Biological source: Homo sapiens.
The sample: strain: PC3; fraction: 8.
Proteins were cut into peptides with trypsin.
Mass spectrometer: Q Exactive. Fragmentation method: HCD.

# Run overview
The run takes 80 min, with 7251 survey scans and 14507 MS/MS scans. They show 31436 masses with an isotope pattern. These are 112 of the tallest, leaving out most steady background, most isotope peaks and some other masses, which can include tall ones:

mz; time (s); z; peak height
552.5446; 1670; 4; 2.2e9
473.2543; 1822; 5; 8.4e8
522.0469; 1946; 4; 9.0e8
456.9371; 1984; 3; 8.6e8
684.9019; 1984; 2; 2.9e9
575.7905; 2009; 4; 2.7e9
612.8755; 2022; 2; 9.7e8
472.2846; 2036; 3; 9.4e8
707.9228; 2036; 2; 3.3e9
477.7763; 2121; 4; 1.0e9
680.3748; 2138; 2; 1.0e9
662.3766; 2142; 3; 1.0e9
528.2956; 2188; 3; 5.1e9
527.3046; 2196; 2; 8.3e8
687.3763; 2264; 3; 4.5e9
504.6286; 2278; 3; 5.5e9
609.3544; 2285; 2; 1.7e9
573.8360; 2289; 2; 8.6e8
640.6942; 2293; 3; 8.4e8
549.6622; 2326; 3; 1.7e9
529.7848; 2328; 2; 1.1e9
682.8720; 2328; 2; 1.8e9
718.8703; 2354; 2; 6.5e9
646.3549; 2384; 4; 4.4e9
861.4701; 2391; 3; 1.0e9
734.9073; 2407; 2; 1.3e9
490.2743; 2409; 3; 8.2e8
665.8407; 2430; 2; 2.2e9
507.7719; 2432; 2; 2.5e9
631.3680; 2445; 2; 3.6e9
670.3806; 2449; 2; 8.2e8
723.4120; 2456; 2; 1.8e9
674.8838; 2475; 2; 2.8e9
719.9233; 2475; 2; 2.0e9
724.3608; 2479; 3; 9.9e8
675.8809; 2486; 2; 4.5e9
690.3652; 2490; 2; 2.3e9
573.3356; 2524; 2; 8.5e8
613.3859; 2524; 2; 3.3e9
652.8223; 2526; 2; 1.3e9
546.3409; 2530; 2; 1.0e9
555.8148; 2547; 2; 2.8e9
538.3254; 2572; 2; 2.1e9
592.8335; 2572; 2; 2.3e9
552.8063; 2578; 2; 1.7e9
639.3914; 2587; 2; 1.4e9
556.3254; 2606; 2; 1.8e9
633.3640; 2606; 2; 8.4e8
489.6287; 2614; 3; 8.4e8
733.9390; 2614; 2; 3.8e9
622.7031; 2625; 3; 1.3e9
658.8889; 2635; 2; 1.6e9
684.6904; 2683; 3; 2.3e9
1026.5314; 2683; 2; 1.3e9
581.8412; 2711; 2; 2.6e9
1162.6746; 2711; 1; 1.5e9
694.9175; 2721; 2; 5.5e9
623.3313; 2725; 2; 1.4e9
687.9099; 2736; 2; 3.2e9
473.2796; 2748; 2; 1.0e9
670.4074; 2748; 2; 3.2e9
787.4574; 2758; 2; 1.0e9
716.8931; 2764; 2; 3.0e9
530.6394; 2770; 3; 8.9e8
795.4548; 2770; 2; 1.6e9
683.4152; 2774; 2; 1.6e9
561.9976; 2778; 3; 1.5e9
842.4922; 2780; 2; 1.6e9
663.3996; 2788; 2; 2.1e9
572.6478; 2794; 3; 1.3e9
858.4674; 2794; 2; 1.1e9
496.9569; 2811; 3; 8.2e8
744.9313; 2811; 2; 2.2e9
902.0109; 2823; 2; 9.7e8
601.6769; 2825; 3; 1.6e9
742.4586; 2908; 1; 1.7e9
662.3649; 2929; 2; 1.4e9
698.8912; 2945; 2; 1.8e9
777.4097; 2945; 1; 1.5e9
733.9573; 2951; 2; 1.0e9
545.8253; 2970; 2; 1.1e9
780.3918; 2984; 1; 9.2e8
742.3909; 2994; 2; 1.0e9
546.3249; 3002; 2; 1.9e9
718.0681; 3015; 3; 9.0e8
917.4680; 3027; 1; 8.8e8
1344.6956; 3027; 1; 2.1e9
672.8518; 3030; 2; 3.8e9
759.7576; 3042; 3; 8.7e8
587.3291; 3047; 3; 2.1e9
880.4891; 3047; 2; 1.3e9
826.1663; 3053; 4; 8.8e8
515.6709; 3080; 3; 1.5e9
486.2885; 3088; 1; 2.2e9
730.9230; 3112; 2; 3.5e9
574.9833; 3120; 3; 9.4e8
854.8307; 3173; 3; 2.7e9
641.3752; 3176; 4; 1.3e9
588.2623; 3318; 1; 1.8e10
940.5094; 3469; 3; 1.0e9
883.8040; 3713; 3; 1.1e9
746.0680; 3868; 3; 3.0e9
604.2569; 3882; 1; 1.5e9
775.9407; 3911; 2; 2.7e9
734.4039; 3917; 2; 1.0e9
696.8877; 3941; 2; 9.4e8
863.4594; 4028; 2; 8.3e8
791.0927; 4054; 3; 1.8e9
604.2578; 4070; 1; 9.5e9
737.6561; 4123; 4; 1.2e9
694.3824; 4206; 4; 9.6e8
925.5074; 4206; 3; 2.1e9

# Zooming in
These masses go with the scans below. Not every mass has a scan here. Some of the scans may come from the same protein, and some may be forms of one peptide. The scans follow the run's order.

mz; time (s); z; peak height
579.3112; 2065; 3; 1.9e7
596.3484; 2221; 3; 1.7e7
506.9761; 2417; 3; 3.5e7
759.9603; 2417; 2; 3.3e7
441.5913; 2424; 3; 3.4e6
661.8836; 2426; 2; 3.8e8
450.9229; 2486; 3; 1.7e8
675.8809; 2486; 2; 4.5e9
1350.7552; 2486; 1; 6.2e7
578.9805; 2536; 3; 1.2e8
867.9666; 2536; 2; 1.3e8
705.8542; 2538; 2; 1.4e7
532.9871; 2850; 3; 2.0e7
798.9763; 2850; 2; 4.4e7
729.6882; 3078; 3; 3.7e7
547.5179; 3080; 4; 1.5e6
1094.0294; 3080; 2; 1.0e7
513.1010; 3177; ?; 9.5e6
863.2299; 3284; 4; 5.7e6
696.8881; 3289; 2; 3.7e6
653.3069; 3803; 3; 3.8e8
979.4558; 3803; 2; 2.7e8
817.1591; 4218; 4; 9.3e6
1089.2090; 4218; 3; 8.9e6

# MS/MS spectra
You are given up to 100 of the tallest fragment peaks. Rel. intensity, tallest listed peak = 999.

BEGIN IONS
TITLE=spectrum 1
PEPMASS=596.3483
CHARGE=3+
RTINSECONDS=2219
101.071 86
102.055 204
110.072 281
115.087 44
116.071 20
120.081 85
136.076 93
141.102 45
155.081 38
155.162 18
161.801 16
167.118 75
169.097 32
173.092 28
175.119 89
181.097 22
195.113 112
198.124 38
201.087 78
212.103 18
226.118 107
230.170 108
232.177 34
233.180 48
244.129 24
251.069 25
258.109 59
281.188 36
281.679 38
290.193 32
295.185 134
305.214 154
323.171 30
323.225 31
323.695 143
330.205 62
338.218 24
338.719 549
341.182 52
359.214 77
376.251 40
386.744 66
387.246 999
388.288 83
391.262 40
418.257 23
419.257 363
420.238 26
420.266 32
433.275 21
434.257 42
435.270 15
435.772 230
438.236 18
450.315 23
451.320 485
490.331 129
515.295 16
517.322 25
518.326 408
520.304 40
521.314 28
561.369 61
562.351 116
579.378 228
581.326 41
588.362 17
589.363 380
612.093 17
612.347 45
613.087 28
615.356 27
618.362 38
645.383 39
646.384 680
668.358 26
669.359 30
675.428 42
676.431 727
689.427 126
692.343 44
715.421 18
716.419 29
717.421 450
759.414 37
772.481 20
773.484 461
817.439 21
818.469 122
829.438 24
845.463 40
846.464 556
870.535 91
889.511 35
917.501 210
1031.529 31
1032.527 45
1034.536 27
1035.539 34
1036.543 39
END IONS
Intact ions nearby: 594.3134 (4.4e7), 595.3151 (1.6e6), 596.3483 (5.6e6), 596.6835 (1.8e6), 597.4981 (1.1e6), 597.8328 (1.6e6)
Top hit: [+304.2071]-NVAGAEAPPPQK[+304.2071]
Estimated probability: 99%
Next best: none close
Source protein: tRNA (guanine-N(7)-)-methyltransferase (METTL1, Q9UBP6)
What each peak is:
- Q immonium, 101.07
- E immonium, 102.06
- internal AP-CO, 141.10
- internal PP-CO, 167.12
- internal AP, 169.10
- internal AE-CO, 173.09
- internal PP, 195.11
- internal PQ-CO, 198.12
- internal AE, 201.09
- internal PQ, 226.12
- internal GAE, 258.11
- y2-NH3++, 281.68
- y2++, 290.19
- intact tag, 305.21
- internal PPQ, 323.17
- y3-NH3++, 330.21
- y3++, 338.72
- y4++, 387.25
- a1, 391.26
- b1, 419.26
- y5++, 435.77
- y1, 451.32
- a2, 490.33
- b2, 518.33
- a3, 561.37
- y2-NH3, 562.35
- y2, 579.38
- b3, 589.36
- b4, 646.38
- y3, 676.43
- a5, 689.43
- b5, 717.42
- y4, 773.48
- a6, 818.47
- b6-NH3, 829.44
- b6, 846.46
- y5, 870.54
- a7, 889.51
- b7, 917.50

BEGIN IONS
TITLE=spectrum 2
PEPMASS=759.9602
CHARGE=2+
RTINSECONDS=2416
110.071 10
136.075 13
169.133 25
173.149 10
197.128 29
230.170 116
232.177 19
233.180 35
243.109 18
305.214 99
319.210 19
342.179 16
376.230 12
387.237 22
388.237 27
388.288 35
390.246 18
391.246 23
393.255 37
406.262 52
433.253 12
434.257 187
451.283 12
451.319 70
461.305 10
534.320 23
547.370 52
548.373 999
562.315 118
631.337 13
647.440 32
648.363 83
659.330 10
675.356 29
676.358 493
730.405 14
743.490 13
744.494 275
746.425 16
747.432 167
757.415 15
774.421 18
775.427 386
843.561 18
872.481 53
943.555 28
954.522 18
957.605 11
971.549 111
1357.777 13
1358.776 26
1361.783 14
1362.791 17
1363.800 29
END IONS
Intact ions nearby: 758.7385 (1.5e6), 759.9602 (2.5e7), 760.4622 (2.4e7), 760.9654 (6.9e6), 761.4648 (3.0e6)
Top hit: [+304.2071]-EQNVPVPK[+304.2071]
Estimated probability: 99%
Next best: none close
Source protein: Oxaloacetate tautomerase FAHD2B, mitochondrial (FAHD2B, Q6P2I3) (or a close relative)
What each peak is:
- internal VP-CO, 169.13
- internal VP, 197.13
- internal QN, 243.11
- intact tag, 305.21
- internal QNV, 342.18
- a1, 406.26
- b1, 434.26
- y1, 451.32
- a2, 534.32
- y2, 548.37
- b2, 562.32
- y3, 647.44
- a3, 648.36
- b3-NH3, 659.33
- b3, 676.36
- y4, 744.49
- a4, 747.43
- b4-H2O, 757.42
- b4, 775.43
- y5, 843.56
- b5, 872.48
- a6, 943.56
- b6-NH3, 954.52
- y6, 957.61
- b6, 971.55

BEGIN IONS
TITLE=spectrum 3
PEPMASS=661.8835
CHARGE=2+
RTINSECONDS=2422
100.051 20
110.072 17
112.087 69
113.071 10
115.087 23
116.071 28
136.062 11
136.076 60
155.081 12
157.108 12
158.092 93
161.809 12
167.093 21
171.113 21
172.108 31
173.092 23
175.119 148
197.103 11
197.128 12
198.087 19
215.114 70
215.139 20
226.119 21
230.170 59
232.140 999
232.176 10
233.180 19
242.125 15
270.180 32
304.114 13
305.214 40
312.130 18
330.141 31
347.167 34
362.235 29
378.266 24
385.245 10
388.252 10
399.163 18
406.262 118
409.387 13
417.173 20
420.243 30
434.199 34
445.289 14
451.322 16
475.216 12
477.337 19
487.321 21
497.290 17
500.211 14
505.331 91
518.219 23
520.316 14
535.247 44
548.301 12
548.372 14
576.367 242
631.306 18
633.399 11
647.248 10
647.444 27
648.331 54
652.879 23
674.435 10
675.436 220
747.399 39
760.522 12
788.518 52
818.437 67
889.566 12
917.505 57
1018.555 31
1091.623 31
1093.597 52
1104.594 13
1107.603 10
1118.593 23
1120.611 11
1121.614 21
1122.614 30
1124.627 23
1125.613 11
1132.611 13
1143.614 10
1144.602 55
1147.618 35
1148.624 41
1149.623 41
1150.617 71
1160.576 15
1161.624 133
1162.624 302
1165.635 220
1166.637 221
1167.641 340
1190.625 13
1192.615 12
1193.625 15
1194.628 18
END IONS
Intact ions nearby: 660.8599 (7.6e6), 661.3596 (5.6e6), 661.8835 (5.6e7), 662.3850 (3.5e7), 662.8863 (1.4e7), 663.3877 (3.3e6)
Top hit: [+304.2071]-TVAVITSDGR
Estimated probability: 99%
Next best: none close
Source protein: U6 snRNA-associated Sm-like protein LSm8 (LSM8, O95777)
What each peak is:
- R-NH3 immonium, 112.09
- y1-H2O, 157.11
- y1-NH3, 158.09
- internal VA, 171.11
- y1, 175.12
- internal IT-H2O, 197.13
- y2-NH3, 215.11
- internal IT, 215.14
- y2, 232.14
- internal VAV, 270.18
- internal TSD, 304.11
- intact tag, 305.21
- y3-NH3, 330.14
- y3, 347.17
- a1, 378.27
- internal AVIT, 385.25
- b1, 406.26
- y4-NH3, 417.17
- y4, 434.20
- a2, 477.34
- b2-H2O, 487.32
- b2, 505.33
- y5-NH3, 518.22
- y5, 535.25
- a3, 548.37
- b3, 576.37
- y6-NH3, 631.31
- a4, 647.44
- y6, 648.33
- p-H2O++, 652.88
- b4, 675.44
- y7, 747.40
- a5, 760.52
- b5, 788.52
- y8, 818.44
- b6, 889.57
- y9, 917.51
- b8, 1091.62

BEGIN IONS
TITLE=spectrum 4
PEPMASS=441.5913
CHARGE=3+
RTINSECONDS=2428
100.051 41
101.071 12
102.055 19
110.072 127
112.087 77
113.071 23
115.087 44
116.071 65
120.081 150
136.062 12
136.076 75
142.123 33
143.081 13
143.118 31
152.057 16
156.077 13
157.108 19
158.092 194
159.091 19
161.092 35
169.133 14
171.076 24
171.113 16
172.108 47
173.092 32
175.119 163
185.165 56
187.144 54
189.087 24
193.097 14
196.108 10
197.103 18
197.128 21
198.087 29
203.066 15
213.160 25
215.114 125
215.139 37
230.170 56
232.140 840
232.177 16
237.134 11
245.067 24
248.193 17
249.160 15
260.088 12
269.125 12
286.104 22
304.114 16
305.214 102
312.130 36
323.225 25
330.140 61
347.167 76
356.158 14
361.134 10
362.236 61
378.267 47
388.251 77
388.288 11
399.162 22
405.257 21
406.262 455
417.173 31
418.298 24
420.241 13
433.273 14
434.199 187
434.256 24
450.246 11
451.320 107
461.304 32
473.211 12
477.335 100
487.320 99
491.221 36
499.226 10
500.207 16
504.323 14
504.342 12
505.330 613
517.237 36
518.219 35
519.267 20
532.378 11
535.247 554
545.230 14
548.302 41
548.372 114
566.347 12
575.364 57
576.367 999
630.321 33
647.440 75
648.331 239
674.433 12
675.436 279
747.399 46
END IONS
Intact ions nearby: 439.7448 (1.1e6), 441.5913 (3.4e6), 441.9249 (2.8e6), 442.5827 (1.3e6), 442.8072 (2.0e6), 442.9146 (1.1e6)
The same neutral mass as scan 3, in a different charge state and at about the same time. Shared peaks include that scan's b4, y1, y2, y3, y4, y5, y6 and y7.
Top hit: [+304.2071]-TVAVITSDGR
Estimated probability: 99%
Next best: none close
Source protein: U6 snRNA-associated Sm-like protein LSm8 (LSM8, O95777)
What each peak is:
- R-NH3 immonium, 112.09
- internal VA-CO, 143.12
- y1-H2O, 157.11
- y1-NH3, 158.09
- internal TS-CO, 161.09
- internal TS-H2O, 171.08
- internal VA, 171.11
- y1, 175.12
- internal VI-CO, 185.17
- internal IT-CO, 187.14
- internal TS, 189.09
- internal IT-H2O, 197.13
- internal SD, 203.07
- internal VI, 213.16
- y2-NH3, 215.11
- internal IT, 215.14
- y2, 232.14
- internal SDG, 260.09
- internal TSD-H2O, 286.10
- internal TSD, 304.11
- intact tag, 305.21
- y3-NH3, 330.14
- y3, 347.17
- internal TSDG, 361.13
- a1, 378.27
- b1, 406.26
- y4-NH3, 417.17
- y4, 434.20
- y9-H2O++, 450.25
- a2, 477.34
- b2-H2O, 487.32
- b2, 505.33
- y5-H2O, 517.24
- y5-NH3, 518.22
- y5, 535.25
- a3, 548.37
- b3, 576.37
- y6-H2O, 630.32
- a4, 647.44
- y6, 648.33
- b4, 675.44
- y7, 747.40

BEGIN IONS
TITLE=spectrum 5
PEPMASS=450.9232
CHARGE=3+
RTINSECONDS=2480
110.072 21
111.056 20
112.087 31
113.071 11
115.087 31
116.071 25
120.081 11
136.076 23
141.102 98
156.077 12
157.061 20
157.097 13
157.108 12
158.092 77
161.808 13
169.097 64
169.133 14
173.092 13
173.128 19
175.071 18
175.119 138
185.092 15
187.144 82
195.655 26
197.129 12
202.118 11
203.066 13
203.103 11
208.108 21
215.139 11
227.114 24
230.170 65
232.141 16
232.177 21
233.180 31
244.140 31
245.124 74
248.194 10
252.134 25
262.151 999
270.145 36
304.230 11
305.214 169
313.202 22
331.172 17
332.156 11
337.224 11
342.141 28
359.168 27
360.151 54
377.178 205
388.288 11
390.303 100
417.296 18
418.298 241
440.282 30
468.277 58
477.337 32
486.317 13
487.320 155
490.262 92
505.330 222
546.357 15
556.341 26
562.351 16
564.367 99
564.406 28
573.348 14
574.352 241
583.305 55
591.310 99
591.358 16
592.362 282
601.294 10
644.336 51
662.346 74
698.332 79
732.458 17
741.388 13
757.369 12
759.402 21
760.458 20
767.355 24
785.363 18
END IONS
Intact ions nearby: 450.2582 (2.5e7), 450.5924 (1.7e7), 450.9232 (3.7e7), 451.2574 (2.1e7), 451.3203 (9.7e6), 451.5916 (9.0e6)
Top hit: [+304.2071]-LSSPATLN[+0.9840]SR
Estimated probability: 99%
Next best: none close
Source protein: Trypsin (P00761, Sus scrofa), a common contaminant
What each peak is:
- R-NH3 immonium, 112.09
- internal PA-CO, 141.10
- internal SS-H2O, 157.06
- internal SP-CO, 157.10
- y1-H2O, 157.11
- y1-NH3, 158.09
- internal PA, 169.10
- internal AT, 173.09
- internal SS, 175.07
- y1, 175.12
- internal SP, 185.09
- internal TL-CO, 187.14
- internal TL-H2O, 197.13
- internal N[+0.9840]S, 203.07
- internal TL, 215.14
- y2-H2O, 244.14
- y2-NH3, 245.12
- internal PAT-H2O, 252.13
- y2, 262.15
- internal PAT, 270.15
- intact tag, 305.21
- y3-H2O, 359.17
- y3-NH3, 360.15
- y3, 377.18
- a1, 390.30
- b1, 418.30
- a2, 477.34
- b2-H2O, 487.32
- y4, 490.26
- b2, 505.33
- a3, 564.37
- b3-H2O, 574.35
- y5, 591.31
- b3, 592.36
- y6-H2O, 644.34
- y6, 662.35
- a5, 732.46
- y7-H2O, 741.39
- y7, 759.40
- b5, 760.46

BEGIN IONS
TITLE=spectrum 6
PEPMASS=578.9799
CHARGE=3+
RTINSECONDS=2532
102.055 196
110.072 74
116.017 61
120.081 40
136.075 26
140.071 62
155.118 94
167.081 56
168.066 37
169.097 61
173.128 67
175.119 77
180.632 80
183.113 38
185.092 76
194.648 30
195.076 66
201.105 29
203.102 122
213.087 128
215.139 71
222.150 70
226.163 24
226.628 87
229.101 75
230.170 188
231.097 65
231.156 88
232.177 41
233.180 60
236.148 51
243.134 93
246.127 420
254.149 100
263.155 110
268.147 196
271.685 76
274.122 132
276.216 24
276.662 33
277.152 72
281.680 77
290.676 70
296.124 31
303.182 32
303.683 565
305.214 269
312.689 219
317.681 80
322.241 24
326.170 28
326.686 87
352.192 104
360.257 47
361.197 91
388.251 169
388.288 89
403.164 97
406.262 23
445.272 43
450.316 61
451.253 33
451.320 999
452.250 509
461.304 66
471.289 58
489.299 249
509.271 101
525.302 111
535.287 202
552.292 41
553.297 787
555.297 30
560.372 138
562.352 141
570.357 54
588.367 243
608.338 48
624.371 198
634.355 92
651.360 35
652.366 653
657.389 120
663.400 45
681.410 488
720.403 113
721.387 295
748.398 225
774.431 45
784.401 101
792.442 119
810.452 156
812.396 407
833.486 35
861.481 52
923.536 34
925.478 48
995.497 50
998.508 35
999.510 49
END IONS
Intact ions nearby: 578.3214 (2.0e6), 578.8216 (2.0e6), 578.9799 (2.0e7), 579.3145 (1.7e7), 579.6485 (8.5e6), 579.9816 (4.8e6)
Top hit: [+304.2071]-M[+15.9949]TVC[+57.0215]LETEK[+304.2071]
Estimated probability: 99%
Next best: none close
Source protein: Biliverdin reductase A (BLVRA, P53004)
What each peak is:
- E immonium, 102.06
- y1++, 226.16
- y2-H2O++, 281.68
- intact tag, 305.21
- internal C[+57.0215]LE, 403.16
- y1, 451.32
- b1, 452.25
- b2-CH4SO, 489.30
- a2, 525.30
- b2-H2O, 535.29
- b2, 553.30
- y2-H2O, 562.35
- b3-CH4SO, 588.37
- a3, 624.37
- b3-H2O, 634.36
- b3, 652.37
- y3-H2O, 663.40
- y3, 681.41
- b4-CH4SO, 748.40
- a4, 784.40
- y4-H2O, 792.44
- y4, 810.45
- b4, 812.40
- b5-CH4SO, 861.48
- y5, 923.54
- b5, 925.48

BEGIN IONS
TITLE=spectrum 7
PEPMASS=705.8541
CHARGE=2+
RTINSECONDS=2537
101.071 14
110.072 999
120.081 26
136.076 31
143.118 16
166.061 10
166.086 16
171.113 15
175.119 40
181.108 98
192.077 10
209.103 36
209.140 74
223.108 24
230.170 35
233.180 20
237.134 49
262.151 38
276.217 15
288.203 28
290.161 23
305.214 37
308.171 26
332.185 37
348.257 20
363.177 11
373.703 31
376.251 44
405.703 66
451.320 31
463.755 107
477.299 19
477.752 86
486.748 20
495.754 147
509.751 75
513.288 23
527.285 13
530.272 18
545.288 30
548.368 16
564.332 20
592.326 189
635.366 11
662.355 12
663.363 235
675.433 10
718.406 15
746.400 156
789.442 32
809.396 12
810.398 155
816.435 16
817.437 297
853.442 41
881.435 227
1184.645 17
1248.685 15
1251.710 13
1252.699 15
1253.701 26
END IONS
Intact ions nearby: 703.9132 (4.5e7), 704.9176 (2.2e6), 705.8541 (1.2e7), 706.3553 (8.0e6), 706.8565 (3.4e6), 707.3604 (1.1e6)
Top hit: [+304.2071]-ATDAM[+15.9949]AHVAGF
Estimated probability: 99%
Next best: none close
Source protein: Oxaloacetate tautomerase FAHD2B, mitochondrial (FAHD2B, Q6P2I3) (or a close relative)
What each peak is:
- H immonium, 110.07
- F immonium, 120.08
- internal VA-CO, 143.12
- y1, 166.09
- internal VA, 171.11
- internal AH-CO, 181.11
- internal AH, 209.10
- internal HV-CO, 209.14
- y2, 223.11
- internal HV, 237.13
- intact tag, 305.21
- internal AHV, 308.17
- a1, 348.26
- b1, 376.25
- b2, 477.30
- b7++, 509.75
- y5, 530.27
- a3, 564.33
- b3, 592.33
- a4, 635.37
- b4, 663.36
- b5-CH4SO, 746.40
- b5, 810.40
- b6-CH4SO, 817.44
- a6, 853.44
- b6, 881.44

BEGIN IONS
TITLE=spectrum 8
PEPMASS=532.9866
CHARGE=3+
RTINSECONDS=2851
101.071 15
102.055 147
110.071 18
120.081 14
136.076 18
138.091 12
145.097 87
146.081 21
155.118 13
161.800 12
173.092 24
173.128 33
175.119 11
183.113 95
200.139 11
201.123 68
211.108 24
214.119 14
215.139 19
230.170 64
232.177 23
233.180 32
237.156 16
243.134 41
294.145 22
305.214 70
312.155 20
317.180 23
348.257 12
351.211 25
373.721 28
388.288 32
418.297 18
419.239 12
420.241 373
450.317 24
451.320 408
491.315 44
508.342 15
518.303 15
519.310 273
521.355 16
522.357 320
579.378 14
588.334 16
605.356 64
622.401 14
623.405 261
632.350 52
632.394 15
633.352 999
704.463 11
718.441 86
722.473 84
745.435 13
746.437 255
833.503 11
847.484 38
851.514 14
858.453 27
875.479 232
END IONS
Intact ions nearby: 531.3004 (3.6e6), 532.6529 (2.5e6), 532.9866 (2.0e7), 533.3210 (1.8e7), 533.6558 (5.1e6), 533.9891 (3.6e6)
Top hit: [+304.2071]-DVNLEVTAK[+304.2071]
Estimated probability: 99%
Next best: none close
Source protein: N-myc-interactor (NMI, Q13287)
What each peak is:
- E immonium, 102.06
- internal TA-CO, 145.10
- internal TA, 173.09
- internal VT-CO, 173.13
- internal VT-H2O, 183.11
- internal VT, 201.12
- internal VN, 214.12
- internal LE-CO, 215.14
- internal LE, 243.13
- intact tag, 305.21
- b1, 420.24
- y1, 451.32
- a2, 491.32
- b2, 519.31
- y2, 522.36
- a3, 605.36
- y3, 623.41
- b3, 633.35
- y4-H2O, 704.46
- a4, 718.44
- y4, 722.47
- b4, 746.44
- y5-H2O, 833.50
- a5, 847.48
- y5, 851.51
- b5-NH3, 858.45
- b5, 875.48

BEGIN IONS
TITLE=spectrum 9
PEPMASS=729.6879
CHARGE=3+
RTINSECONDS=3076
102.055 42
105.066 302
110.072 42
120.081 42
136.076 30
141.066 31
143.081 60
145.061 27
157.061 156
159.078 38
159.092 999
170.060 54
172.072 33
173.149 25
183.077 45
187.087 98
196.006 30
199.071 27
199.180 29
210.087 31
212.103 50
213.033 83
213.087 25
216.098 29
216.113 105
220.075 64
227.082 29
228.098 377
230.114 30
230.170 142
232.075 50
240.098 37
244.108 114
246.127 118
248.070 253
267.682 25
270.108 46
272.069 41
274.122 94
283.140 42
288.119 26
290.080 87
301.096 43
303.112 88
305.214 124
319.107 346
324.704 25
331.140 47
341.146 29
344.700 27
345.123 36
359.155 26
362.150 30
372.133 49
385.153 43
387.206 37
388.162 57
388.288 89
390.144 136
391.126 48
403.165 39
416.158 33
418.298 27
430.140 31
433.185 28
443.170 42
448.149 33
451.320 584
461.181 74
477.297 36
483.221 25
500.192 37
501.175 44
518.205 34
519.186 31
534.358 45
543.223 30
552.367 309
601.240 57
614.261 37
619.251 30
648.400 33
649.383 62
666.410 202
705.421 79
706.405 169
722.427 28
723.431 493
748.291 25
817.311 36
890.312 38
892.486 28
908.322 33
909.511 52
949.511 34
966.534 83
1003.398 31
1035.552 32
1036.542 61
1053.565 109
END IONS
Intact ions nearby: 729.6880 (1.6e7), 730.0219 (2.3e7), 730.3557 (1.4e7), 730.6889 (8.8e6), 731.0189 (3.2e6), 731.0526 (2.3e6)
Top hit: SC[+57.0215]AAAGTEC[+57.0215]LISGWGNTK[+304.2071]
Estimated probability: 99%
Next best: none close
Source protein: Trypsin (P00761, Sus scrofa), a common contaminant
What each peak is:
- E immonium, 102.06
- internal GT-H2O, 141.07
- internal AA, 143.08
- internal SG, 145.06
- internal GT, 159.08
- W immonium, 159.09
- internal GN, 172.07
- internal AGT-H2O, 212.10
- internal NT, 216.10
- internal GW-CO, 216.11
- a2, 220.08
- internal AGT, 230.11
- internal C[+57.0215]A, 232.08
- internal GW, 244.11
- internal C[+57.0215]L-CO, 246.13
- b2, 248.07
- y2-H2O++, 267.68
- internal GTE-H2O, 270.11
- internal EC[+57.0215]-H2O, 272.07
- internal C[+57.0215]L, 274.12
- internal GTE, 288.12
- internal EC[+57.0215], 290.08
- b3-H2O, 301.10
- internal C[+57.0215]AA, 303.11
- intact tag, 305.21
- b3, 319.11
- y3-H2O++, 324.70
- internal SGW, 331.14
- internal AGTE, 359.16
- a4, 362.15
- b4-H2O, 372.13
- internal EC[+57.0215]L-H2O, 385.15
- internal C[+57.0215]LI, 387.21
- internal SGWG, 388.16
- b4, 390.14
- internal TEC[+57.0215], 391.13
- internal EC[+57.0215]L, 403.17
- a5, 433.19
- b5-H2O, 443.17
- internal GTEC[+57.0215], 448.15
- y1, 451.32
- b5, 461.18
- b6-H2O, 500.19
- b6, 518.21
- y2-H2O, 534.36
- y2, 552.37
- b7-H2O, 601.24
- b7, 619.25
- y3-H2O, 648.40
- y3-NH3, 649.38
- y3, 666.41
- y4-H2O, 705.42
- y4-NH3, 706.41
- y4, 723.43
- b8, 748.29
- b9-H2O, 890.31
- y5-NH3, 892.49
- b9, 908.32
- y5, 909.51
- y6-NH3, 949.51
- y6, 966.53
- b10-H2O, 1003.40
- y7-H2O, 1035.55
- y7-NH3, 1036.54
- y7, 1053.57

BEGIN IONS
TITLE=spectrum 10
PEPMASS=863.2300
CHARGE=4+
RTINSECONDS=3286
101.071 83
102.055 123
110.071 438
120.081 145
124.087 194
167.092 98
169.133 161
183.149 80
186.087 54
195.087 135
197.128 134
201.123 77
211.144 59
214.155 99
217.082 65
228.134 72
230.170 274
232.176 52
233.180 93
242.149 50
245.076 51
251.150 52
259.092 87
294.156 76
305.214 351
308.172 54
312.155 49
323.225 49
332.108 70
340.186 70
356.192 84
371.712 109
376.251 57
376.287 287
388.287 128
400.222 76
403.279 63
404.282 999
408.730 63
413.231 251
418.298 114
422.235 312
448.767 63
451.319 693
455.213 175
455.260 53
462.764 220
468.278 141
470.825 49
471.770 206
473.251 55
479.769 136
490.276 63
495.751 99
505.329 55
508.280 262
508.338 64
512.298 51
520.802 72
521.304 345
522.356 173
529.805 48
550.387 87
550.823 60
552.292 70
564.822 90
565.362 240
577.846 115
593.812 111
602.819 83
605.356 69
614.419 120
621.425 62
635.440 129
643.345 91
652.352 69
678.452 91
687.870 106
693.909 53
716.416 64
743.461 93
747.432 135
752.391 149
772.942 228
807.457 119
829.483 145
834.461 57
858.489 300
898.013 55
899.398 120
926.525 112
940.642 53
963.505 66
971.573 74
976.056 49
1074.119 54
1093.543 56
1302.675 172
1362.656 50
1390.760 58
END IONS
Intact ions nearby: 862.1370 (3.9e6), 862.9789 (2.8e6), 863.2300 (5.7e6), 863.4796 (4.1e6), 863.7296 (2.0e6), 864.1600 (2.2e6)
Top hit: [+304.2071]-VPLEDLSEDPVVGHLGTSTEEGK[+304.2071]K[+304.2071] as its M+1 isotope
Estimated probability: 99%
Next best: none close
Source protein: tRNA (guanine-N(7)-)-methyltransferase (METTL1, Q9UBP6)
What each peak is:
- E immonium, 102.06
- H immonium, 110.07
- internal VGH, 294.16
- intact tag, 305.21
- internal GHL, 308.17
- internal DPV, 312.16
- internal SED, 332.11
- internal PLE, 340.19
- a1, 376.29
- b1, 404.28
- y1, 451.32
- internal PLED, 455.21
- y3++, 470.83
- internal PVVGH, 490.28
- b3, 614.42
- y7++, 693.91
- y15+++, 716.42
- b4, 743.46
- y9++, 772.94
- y10++, 829.48
- b5, 858.49
- y11++, 898.01
- y12++, 926.53
- y3, 940.64
- b6, 971.57
- y13++, 976.06
- y15++, 1074.12
- b9, 1302.68

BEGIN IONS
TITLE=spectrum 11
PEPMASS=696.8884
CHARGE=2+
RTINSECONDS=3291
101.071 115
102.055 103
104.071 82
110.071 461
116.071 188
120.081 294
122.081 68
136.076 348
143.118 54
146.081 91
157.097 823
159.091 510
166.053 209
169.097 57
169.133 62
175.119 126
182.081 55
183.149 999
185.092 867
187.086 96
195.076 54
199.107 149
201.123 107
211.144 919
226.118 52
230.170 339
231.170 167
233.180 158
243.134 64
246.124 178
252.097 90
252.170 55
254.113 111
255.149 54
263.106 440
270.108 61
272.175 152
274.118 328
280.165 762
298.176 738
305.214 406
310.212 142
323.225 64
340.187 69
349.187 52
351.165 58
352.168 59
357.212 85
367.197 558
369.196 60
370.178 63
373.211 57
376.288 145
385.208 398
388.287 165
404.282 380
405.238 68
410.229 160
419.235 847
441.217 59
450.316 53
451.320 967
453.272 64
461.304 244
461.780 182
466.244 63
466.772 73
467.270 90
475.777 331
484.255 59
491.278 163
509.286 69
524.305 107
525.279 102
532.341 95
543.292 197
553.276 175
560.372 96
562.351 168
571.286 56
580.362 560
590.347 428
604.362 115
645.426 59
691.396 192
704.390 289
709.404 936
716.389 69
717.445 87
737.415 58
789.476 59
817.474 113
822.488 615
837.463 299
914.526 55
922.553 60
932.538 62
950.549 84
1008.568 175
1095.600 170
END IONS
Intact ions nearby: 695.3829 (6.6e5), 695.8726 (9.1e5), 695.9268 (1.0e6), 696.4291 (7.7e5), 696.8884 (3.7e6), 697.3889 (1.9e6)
Top hit: SPLSWIEEK[+304.2071]
Estimated probability: 99%
Next best: none close
Source protein: Biliverdin reductase A (BLVRA, P53004)
What each peak is:
- E immonium, 102.06
- a2, 157.10
- W immonium, 159.09
- b2, 185.09
- b3-H2O, 280.17
- b3, 298.18
- intact tag, 305.21
- a4, 357.21
- b4-H2O, 367.20
- b4, 385.21
- y1, 451.32
- internal PLSW, 484.26
- a5, 543.29
- b5-H2O, 553.28
- y2-H2O, 562.35
- b5, 571.29
- y2, 580.36
- y3-H2O, 691.40
- y3, 709.40
- y4, 822.49
- y5, 1008.57
- y6, 1095.60

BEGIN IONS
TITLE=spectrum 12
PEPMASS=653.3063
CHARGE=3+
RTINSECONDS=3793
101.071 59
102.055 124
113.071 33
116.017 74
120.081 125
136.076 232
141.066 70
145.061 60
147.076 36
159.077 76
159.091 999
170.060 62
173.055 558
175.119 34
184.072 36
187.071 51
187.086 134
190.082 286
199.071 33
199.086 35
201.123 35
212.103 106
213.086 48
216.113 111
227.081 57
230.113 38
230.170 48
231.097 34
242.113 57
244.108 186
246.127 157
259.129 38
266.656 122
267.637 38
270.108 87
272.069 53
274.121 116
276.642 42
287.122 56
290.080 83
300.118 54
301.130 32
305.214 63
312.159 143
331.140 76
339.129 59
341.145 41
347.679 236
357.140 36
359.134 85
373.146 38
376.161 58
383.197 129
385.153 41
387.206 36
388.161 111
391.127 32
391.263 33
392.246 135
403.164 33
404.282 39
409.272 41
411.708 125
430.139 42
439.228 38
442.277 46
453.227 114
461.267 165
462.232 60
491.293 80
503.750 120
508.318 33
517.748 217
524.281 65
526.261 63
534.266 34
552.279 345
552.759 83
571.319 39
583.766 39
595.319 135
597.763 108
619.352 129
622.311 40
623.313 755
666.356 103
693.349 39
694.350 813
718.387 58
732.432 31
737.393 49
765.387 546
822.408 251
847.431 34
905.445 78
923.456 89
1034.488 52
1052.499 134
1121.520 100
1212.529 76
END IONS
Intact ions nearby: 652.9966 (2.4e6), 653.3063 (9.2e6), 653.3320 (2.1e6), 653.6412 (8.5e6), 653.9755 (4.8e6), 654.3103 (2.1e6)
Top hit: [+304.2071]-SC[+57.0215]AAAGTEC[+57.0215]LISGWGN
Estimated probability: 99%
Next best: none close
Source protein: Trypsin (P00761, Sus scrofa), a common contaminant
What each peak is:
- E immonium, 102.06
- internal GT-H2O, 141.07
- internal SG, 145.06
- internal GT, 159.08
- W immonium, 159.09
- y2-NH3, 173.06
- y2, 190.08
- internal IS, 201.12
- internal AGT-H2O, 212.10
- internal TE-H2O, 213.09
- internal GW-CO, 216.11
- internal AGT, 230.11
- internal TE, 231.10
- internal GW, 244.11
- internal C[+57.0215]L-CO, 246.13
- internal EC[+57.0215]-H2O, 272.07
- internal C[+57.0215]L, 274.12
- internal EC[+57.0215], 290.08
- internal GWG, 301.13
- intact tag, 305.21
- internal SGW, 331.14
- y3-NH3, 359.13
- y3, 376.16
- internal EC[+57.0215]L-H2O, 385.15
- internal C[+57.0215]LI, 387.21
- internal SGWG, 388.16
- internal TEC[+57.0215], 391.13
- b1, 392.25
- internal EC[+57.0215]L, 403.16
- a2, 524.28
- b2-H2O, 534.27
- b2, 552.28
- a3, 595.32
- b3, 623.31
- a4, 666.36
- b4, 694.35
- a5, 737.39
- b5, 765.39
- b6, 822.41
- b7-H2O, 905.45
- b7, 923.46
- b8-H2O, 1034.49
- b8, 1052.50
- b9, 1212.53

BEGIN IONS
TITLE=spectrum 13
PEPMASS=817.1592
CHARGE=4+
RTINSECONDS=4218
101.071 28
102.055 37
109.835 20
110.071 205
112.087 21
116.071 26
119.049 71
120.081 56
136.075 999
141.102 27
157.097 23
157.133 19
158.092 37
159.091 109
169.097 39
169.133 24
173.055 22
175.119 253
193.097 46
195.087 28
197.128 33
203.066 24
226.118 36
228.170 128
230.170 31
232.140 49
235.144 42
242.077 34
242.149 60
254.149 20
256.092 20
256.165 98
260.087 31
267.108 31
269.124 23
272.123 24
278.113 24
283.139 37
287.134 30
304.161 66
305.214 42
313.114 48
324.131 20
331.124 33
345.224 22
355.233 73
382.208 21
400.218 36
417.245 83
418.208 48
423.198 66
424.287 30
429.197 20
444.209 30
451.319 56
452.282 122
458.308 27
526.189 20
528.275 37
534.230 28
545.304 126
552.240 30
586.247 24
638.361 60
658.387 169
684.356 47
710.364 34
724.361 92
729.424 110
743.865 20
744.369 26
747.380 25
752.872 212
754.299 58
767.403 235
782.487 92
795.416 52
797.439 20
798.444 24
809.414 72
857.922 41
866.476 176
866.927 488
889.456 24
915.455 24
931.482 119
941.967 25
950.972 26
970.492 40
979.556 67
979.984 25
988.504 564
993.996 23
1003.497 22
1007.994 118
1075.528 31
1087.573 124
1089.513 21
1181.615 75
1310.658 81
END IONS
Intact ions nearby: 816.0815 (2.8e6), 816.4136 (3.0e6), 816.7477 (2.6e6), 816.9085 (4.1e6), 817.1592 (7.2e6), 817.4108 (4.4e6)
Top hit: [+304.2071]-FWEVISDEHGIDPAGGYVGDSALQLER as its M+1 isotope
Estimated probability: 99%
Next best: none close
Source protein: Tubulin beta-6 chain (TUBB6, Q9BUF5)
What each peak is:
- Q immonium, 101.07
- E immonium, 102.06
- H immonium, 110.07
- R-NH3 immonium, 112.09
- F immonium, 120.08
- Y immonium, 136.08
- internal PA-CO, 141.10
- internal VG, 157.10
- y1-NH3, 158.09
- W immonium, 159.09
- internal PA, 169.10
- internal GD, 173.06
- y1, 175.12
- internal HG, 195.09
- internal SD, 203.07
- internal PAG, 226.12
- internal GDS-H2O, 242.08
- internal LQ, 242.15
- internal GDS, 260.09
- internal EH, 267.11
- internal VGD, 272.12
- internal GGY, 278.11
- internal PAGG, 283.14
- y2-NH3, 287.13
- y2, 304.16
- intact tag, 305.21
- internal EHG, 324.13
- internal GDSA, 331.12
- internal LQL, 355.23
- y3-NH3, 400.22
- y3, 417.25
- internal HGID, 423.20
- a1, 424.29
- b1, 452.28
- y4-NH3, 528.28
- y4, 545.30
- b2, 638.36
- y5, 658.39
- b9++, 724.36
- y6, 729.42
- b10-H2O++, 743.87
- b10-H2O++ isotope, 744.37
- b10++, 752.87
- b3, 767.40
- y7-H2O, 798.44
- b11++, 809.41
- b12-H2O++, 857.92
- b4, 866.48
- b12++, 866.93
- b13++, 915.46
- y8, 931.48
- b14-H2O++, 941.97
- b14++, 950.97
- y9-H2O, 970.49
- b5, 979.56
- y9, 988.50
- b16++, 1007.99
- y10, 1087.57
- b7, 1181.62
- b8, 1310.66

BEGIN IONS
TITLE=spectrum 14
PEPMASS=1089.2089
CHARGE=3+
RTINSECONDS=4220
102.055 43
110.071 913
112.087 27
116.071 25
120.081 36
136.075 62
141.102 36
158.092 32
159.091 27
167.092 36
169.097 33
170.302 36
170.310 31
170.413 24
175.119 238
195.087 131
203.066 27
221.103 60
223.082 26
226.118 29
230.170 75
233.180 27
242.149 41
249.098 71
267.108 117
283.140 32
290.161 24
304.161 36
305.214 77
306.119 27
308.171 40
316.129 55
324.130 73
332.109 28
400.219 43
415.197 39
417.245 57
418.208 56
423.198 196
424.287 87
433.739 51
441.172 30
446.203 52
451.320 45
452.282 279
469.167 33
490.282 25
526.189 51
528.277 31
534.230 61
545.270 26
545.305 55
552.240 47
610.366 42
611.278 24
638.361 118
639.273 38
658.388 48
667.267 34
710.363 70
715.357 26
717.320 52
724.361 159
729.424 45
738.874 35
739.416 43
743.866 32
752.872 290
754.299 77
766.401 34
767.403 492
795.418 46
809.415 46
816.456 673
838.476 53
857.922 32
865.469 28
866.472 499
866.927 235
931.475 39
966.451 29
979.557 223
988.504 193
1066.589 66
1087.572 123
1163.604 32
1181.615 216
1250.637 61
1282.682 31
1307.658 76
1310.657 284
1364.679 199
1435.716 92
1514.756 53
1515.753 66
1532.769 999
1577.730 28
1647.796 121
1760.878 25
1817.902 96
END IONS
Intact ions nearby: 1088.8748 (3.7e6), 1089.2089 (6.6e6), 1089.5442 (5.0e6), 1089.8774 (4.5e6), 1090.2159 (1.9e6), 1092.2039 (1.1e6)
Top hit: [+304.2071]-FWEVISDEHGIDPAGGYVGDSALQLER as its M+1 isotope
Estimated probability: 99%
Next best: none close
Source protein: Tubulin beta-6 chain (TUBB6, Q9BUF5)
What each peak is:
- E immonium, 102.06
- H immonium, 110.07
- R-NH3 immonium, 112.09
- F immonium, 120.08
- Y immonium, 136.08
- internal PA-CO, 141.10
- y1-NH3, 158.09
- W immonium, 159.09
- internal HG-CO, 167.09
- internal PA, 169.10
- y1, 175.12
- internal HG, 195.09
- internal SD, 203.07
- internal PAG, 226.12
- internal LQ, 242.15
- internal EH-H2O, 249.10
- internal EH, 267.11
- internal PAGG, 283.14
- y2, 304.16
- intact tag, 305.21
- internal EHG-H2O, 306.12
- internal HGI, 308.17
- internal WE, 316.13
- internal EHG, 324.13
- internal SDE, 332.11
- y3-NH3, 400.22
- internal WEV, 415.20
- y3, 417.25
- internal HGID, 423.20
- a1, 424.29
- internal PAGGY, 446.20
- b1, 452.28
- internal SDEH, 469.17
- y4-NH3, 528.28
- internal PAGGYV, 545.27
- y4, 545.31
- a2, 610.37
- b2, 638.36
- y5, 658.39
- b9-H2O++, 715.36
- b9++, 724.36
- y6, 729.42
- b10-H2O++, 743.87
- b10++, 752.87
- b3, 767.40
- b11++, 809.42
- y7, 816.46
- a4, 838.48
- b12-H2O++, 857.92
- b4, 866.47
- b12++, 866.93
- y8, 931.48
- b5, 979.56
- y9, 988.50
- b6, 1066.59
- y10, 1087.57
- b7-H2O, 1163.60
- b7, 1181.62
- y11, 1250.64
- y12, 1307.66
- b8, 1310.66
- y13, 1364.68
- y14, 1435.72
- y15-H2O, 1514.76
- y15-NH3, 1515.75
- y15, 1532.77
- y16, 1647.80
- y17, 1760.88
- y18, 1817.90

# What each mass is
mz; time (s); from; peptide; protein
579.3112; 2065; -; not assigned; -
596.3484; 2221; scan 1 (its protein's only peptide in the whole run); [+304.2071]-NVAGAEAPPPQK[+304.2071]; METTL1 (rests on one peptide)
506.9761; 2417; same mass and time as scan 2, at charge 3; [+304.2071]-EQNVPVPK[+304.2071]; FAHD2B (or a close relative)
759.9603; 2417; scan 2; [+304.2071]-EQNVPVPK[+304.2071]; FAHD2B (or a close relative)
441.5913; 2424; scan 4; [+304.2071]-TVAVITSDGR; LSM8
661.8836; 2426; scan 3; [+304.2071]-TVAVITSDGR; LSM8
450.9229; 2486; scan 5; [+304.2071]-LSSPATLN[+0.9840]SR; Trypsin (P00761) of Sus scrofa, a contaminant
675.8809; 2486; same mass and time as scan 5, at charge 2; [+304.2071]-LSSPATLN[+0.9840]SR; Trypsin (P00761) of Sus scrofa, a contaminant
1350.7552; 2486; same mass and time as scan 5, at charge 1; [+304.2071]-LSSPATLN[+0.9840]SR; Trypsin (P00761) of Sus scrofa, a contaminant
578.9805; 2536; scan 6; [+304.2071]-M[+15.9949]TVC[+57.0215]LETEK[+304.2071]; BLVRA
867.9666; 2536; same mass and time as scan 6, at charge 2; [+304.2071]-M[+15.9949]TVC[+57.0215]LETEK[+304.2071]; BLVRA
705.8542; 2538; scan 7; [+304.2071]-ATDAM[+15.9949]AHVAGF; FAHD2B (or a close relative)
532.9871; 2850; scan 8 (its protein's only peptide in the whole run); [+304.2071]-DVNLEVTAK[+304.2071]; NMI (rests on one peptide)
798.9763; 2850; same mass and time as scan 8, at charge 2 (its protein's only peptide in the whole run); [+304.2071]-DVNLEVTAK[+304.2071]; NMI (rests on one peptide)
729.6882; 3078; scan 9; SC[+57.0215]AAAGTEC[+57.0215]LISGWGNTK[+304.2071]; Trypsin (P00761) of Sus scrofa, a contaminant
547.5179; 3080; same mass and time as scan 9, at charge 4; SC[+57.0215]AAAGTEC[+57.0215]LISGWGNTK[+304.2071]; Trypsin (P00761) of Sus scrofa, a contaminant
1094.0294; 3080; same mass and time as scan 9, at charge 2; SC[+57.0215]AAAGTEC[+57.0215]LISGWGNTK[+304.2071]; Trypsin (P00761) of Sus scrofa, a contaminant
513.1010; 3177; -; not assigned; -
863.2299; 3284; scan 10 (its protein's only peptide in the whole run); [+304.2071]-VPLEDLSEDPVVGHLGTSTEEGK[+304.2071]K[+304.2071] as its M+1 isotope; METTL1 (rests on one peptide)
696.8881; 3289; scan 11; SPLSWIEEK[+304.2071]; BLVRA
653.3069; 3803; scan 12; [+304.2071]-SC[+57.0215]AAAGTEC[+57.0215]LISGWGN; Trypsin (P00761) of Sus scrofa, a contaminant
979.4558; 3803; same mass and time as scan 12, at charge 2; [+304.2071]-SC[+57.0215]AAAGTEC[+57.0215]LISGWGN; Trypsin (P00761) of Sus scrofa, a contaminant
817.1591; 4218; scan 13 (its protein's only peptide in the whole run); [+304.2071]-FWEVISDEHGIDPAGGYVGDSALQLER as its M+1 isotope; TUBB6 (rests on one peptide)
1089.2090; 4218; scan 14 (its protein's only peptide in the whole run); [+304.2071]-FWEVISDEHGIDPAGGYVGDSALQLER as its M+1 isotope; TUBB6 (rests on one peptide)

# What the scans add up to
- Scans 1 and 10: 2 peptides of tRNA (guanine-N(7)-)-methyltransferase (METTL1, Q9UBP6). These scans cover residues 7-18 and 220-243 of its 276 residues.
- Scans 2 and 7: 2 peptides of Oxaloacetate tautomerase FAHD2B, mitochondrial (FAHD2B, Q6P2I3). These scans cover residues 121-128 and 175-185 of its 314 residues. Each could also come from a close relative.
- Scans 5, 9 and 12: 3 peptides of Trypsin (P00761, Sus scrofa), a common contaminant. These scans cover residues 98-107 and 116-133 of its 231 residues.
- Scans 6 and 11: 2 peptides of Biliverdin reductase A (BLVRA, P53004). These scans cover residues 201-209 and 211-219 of its 296 residues.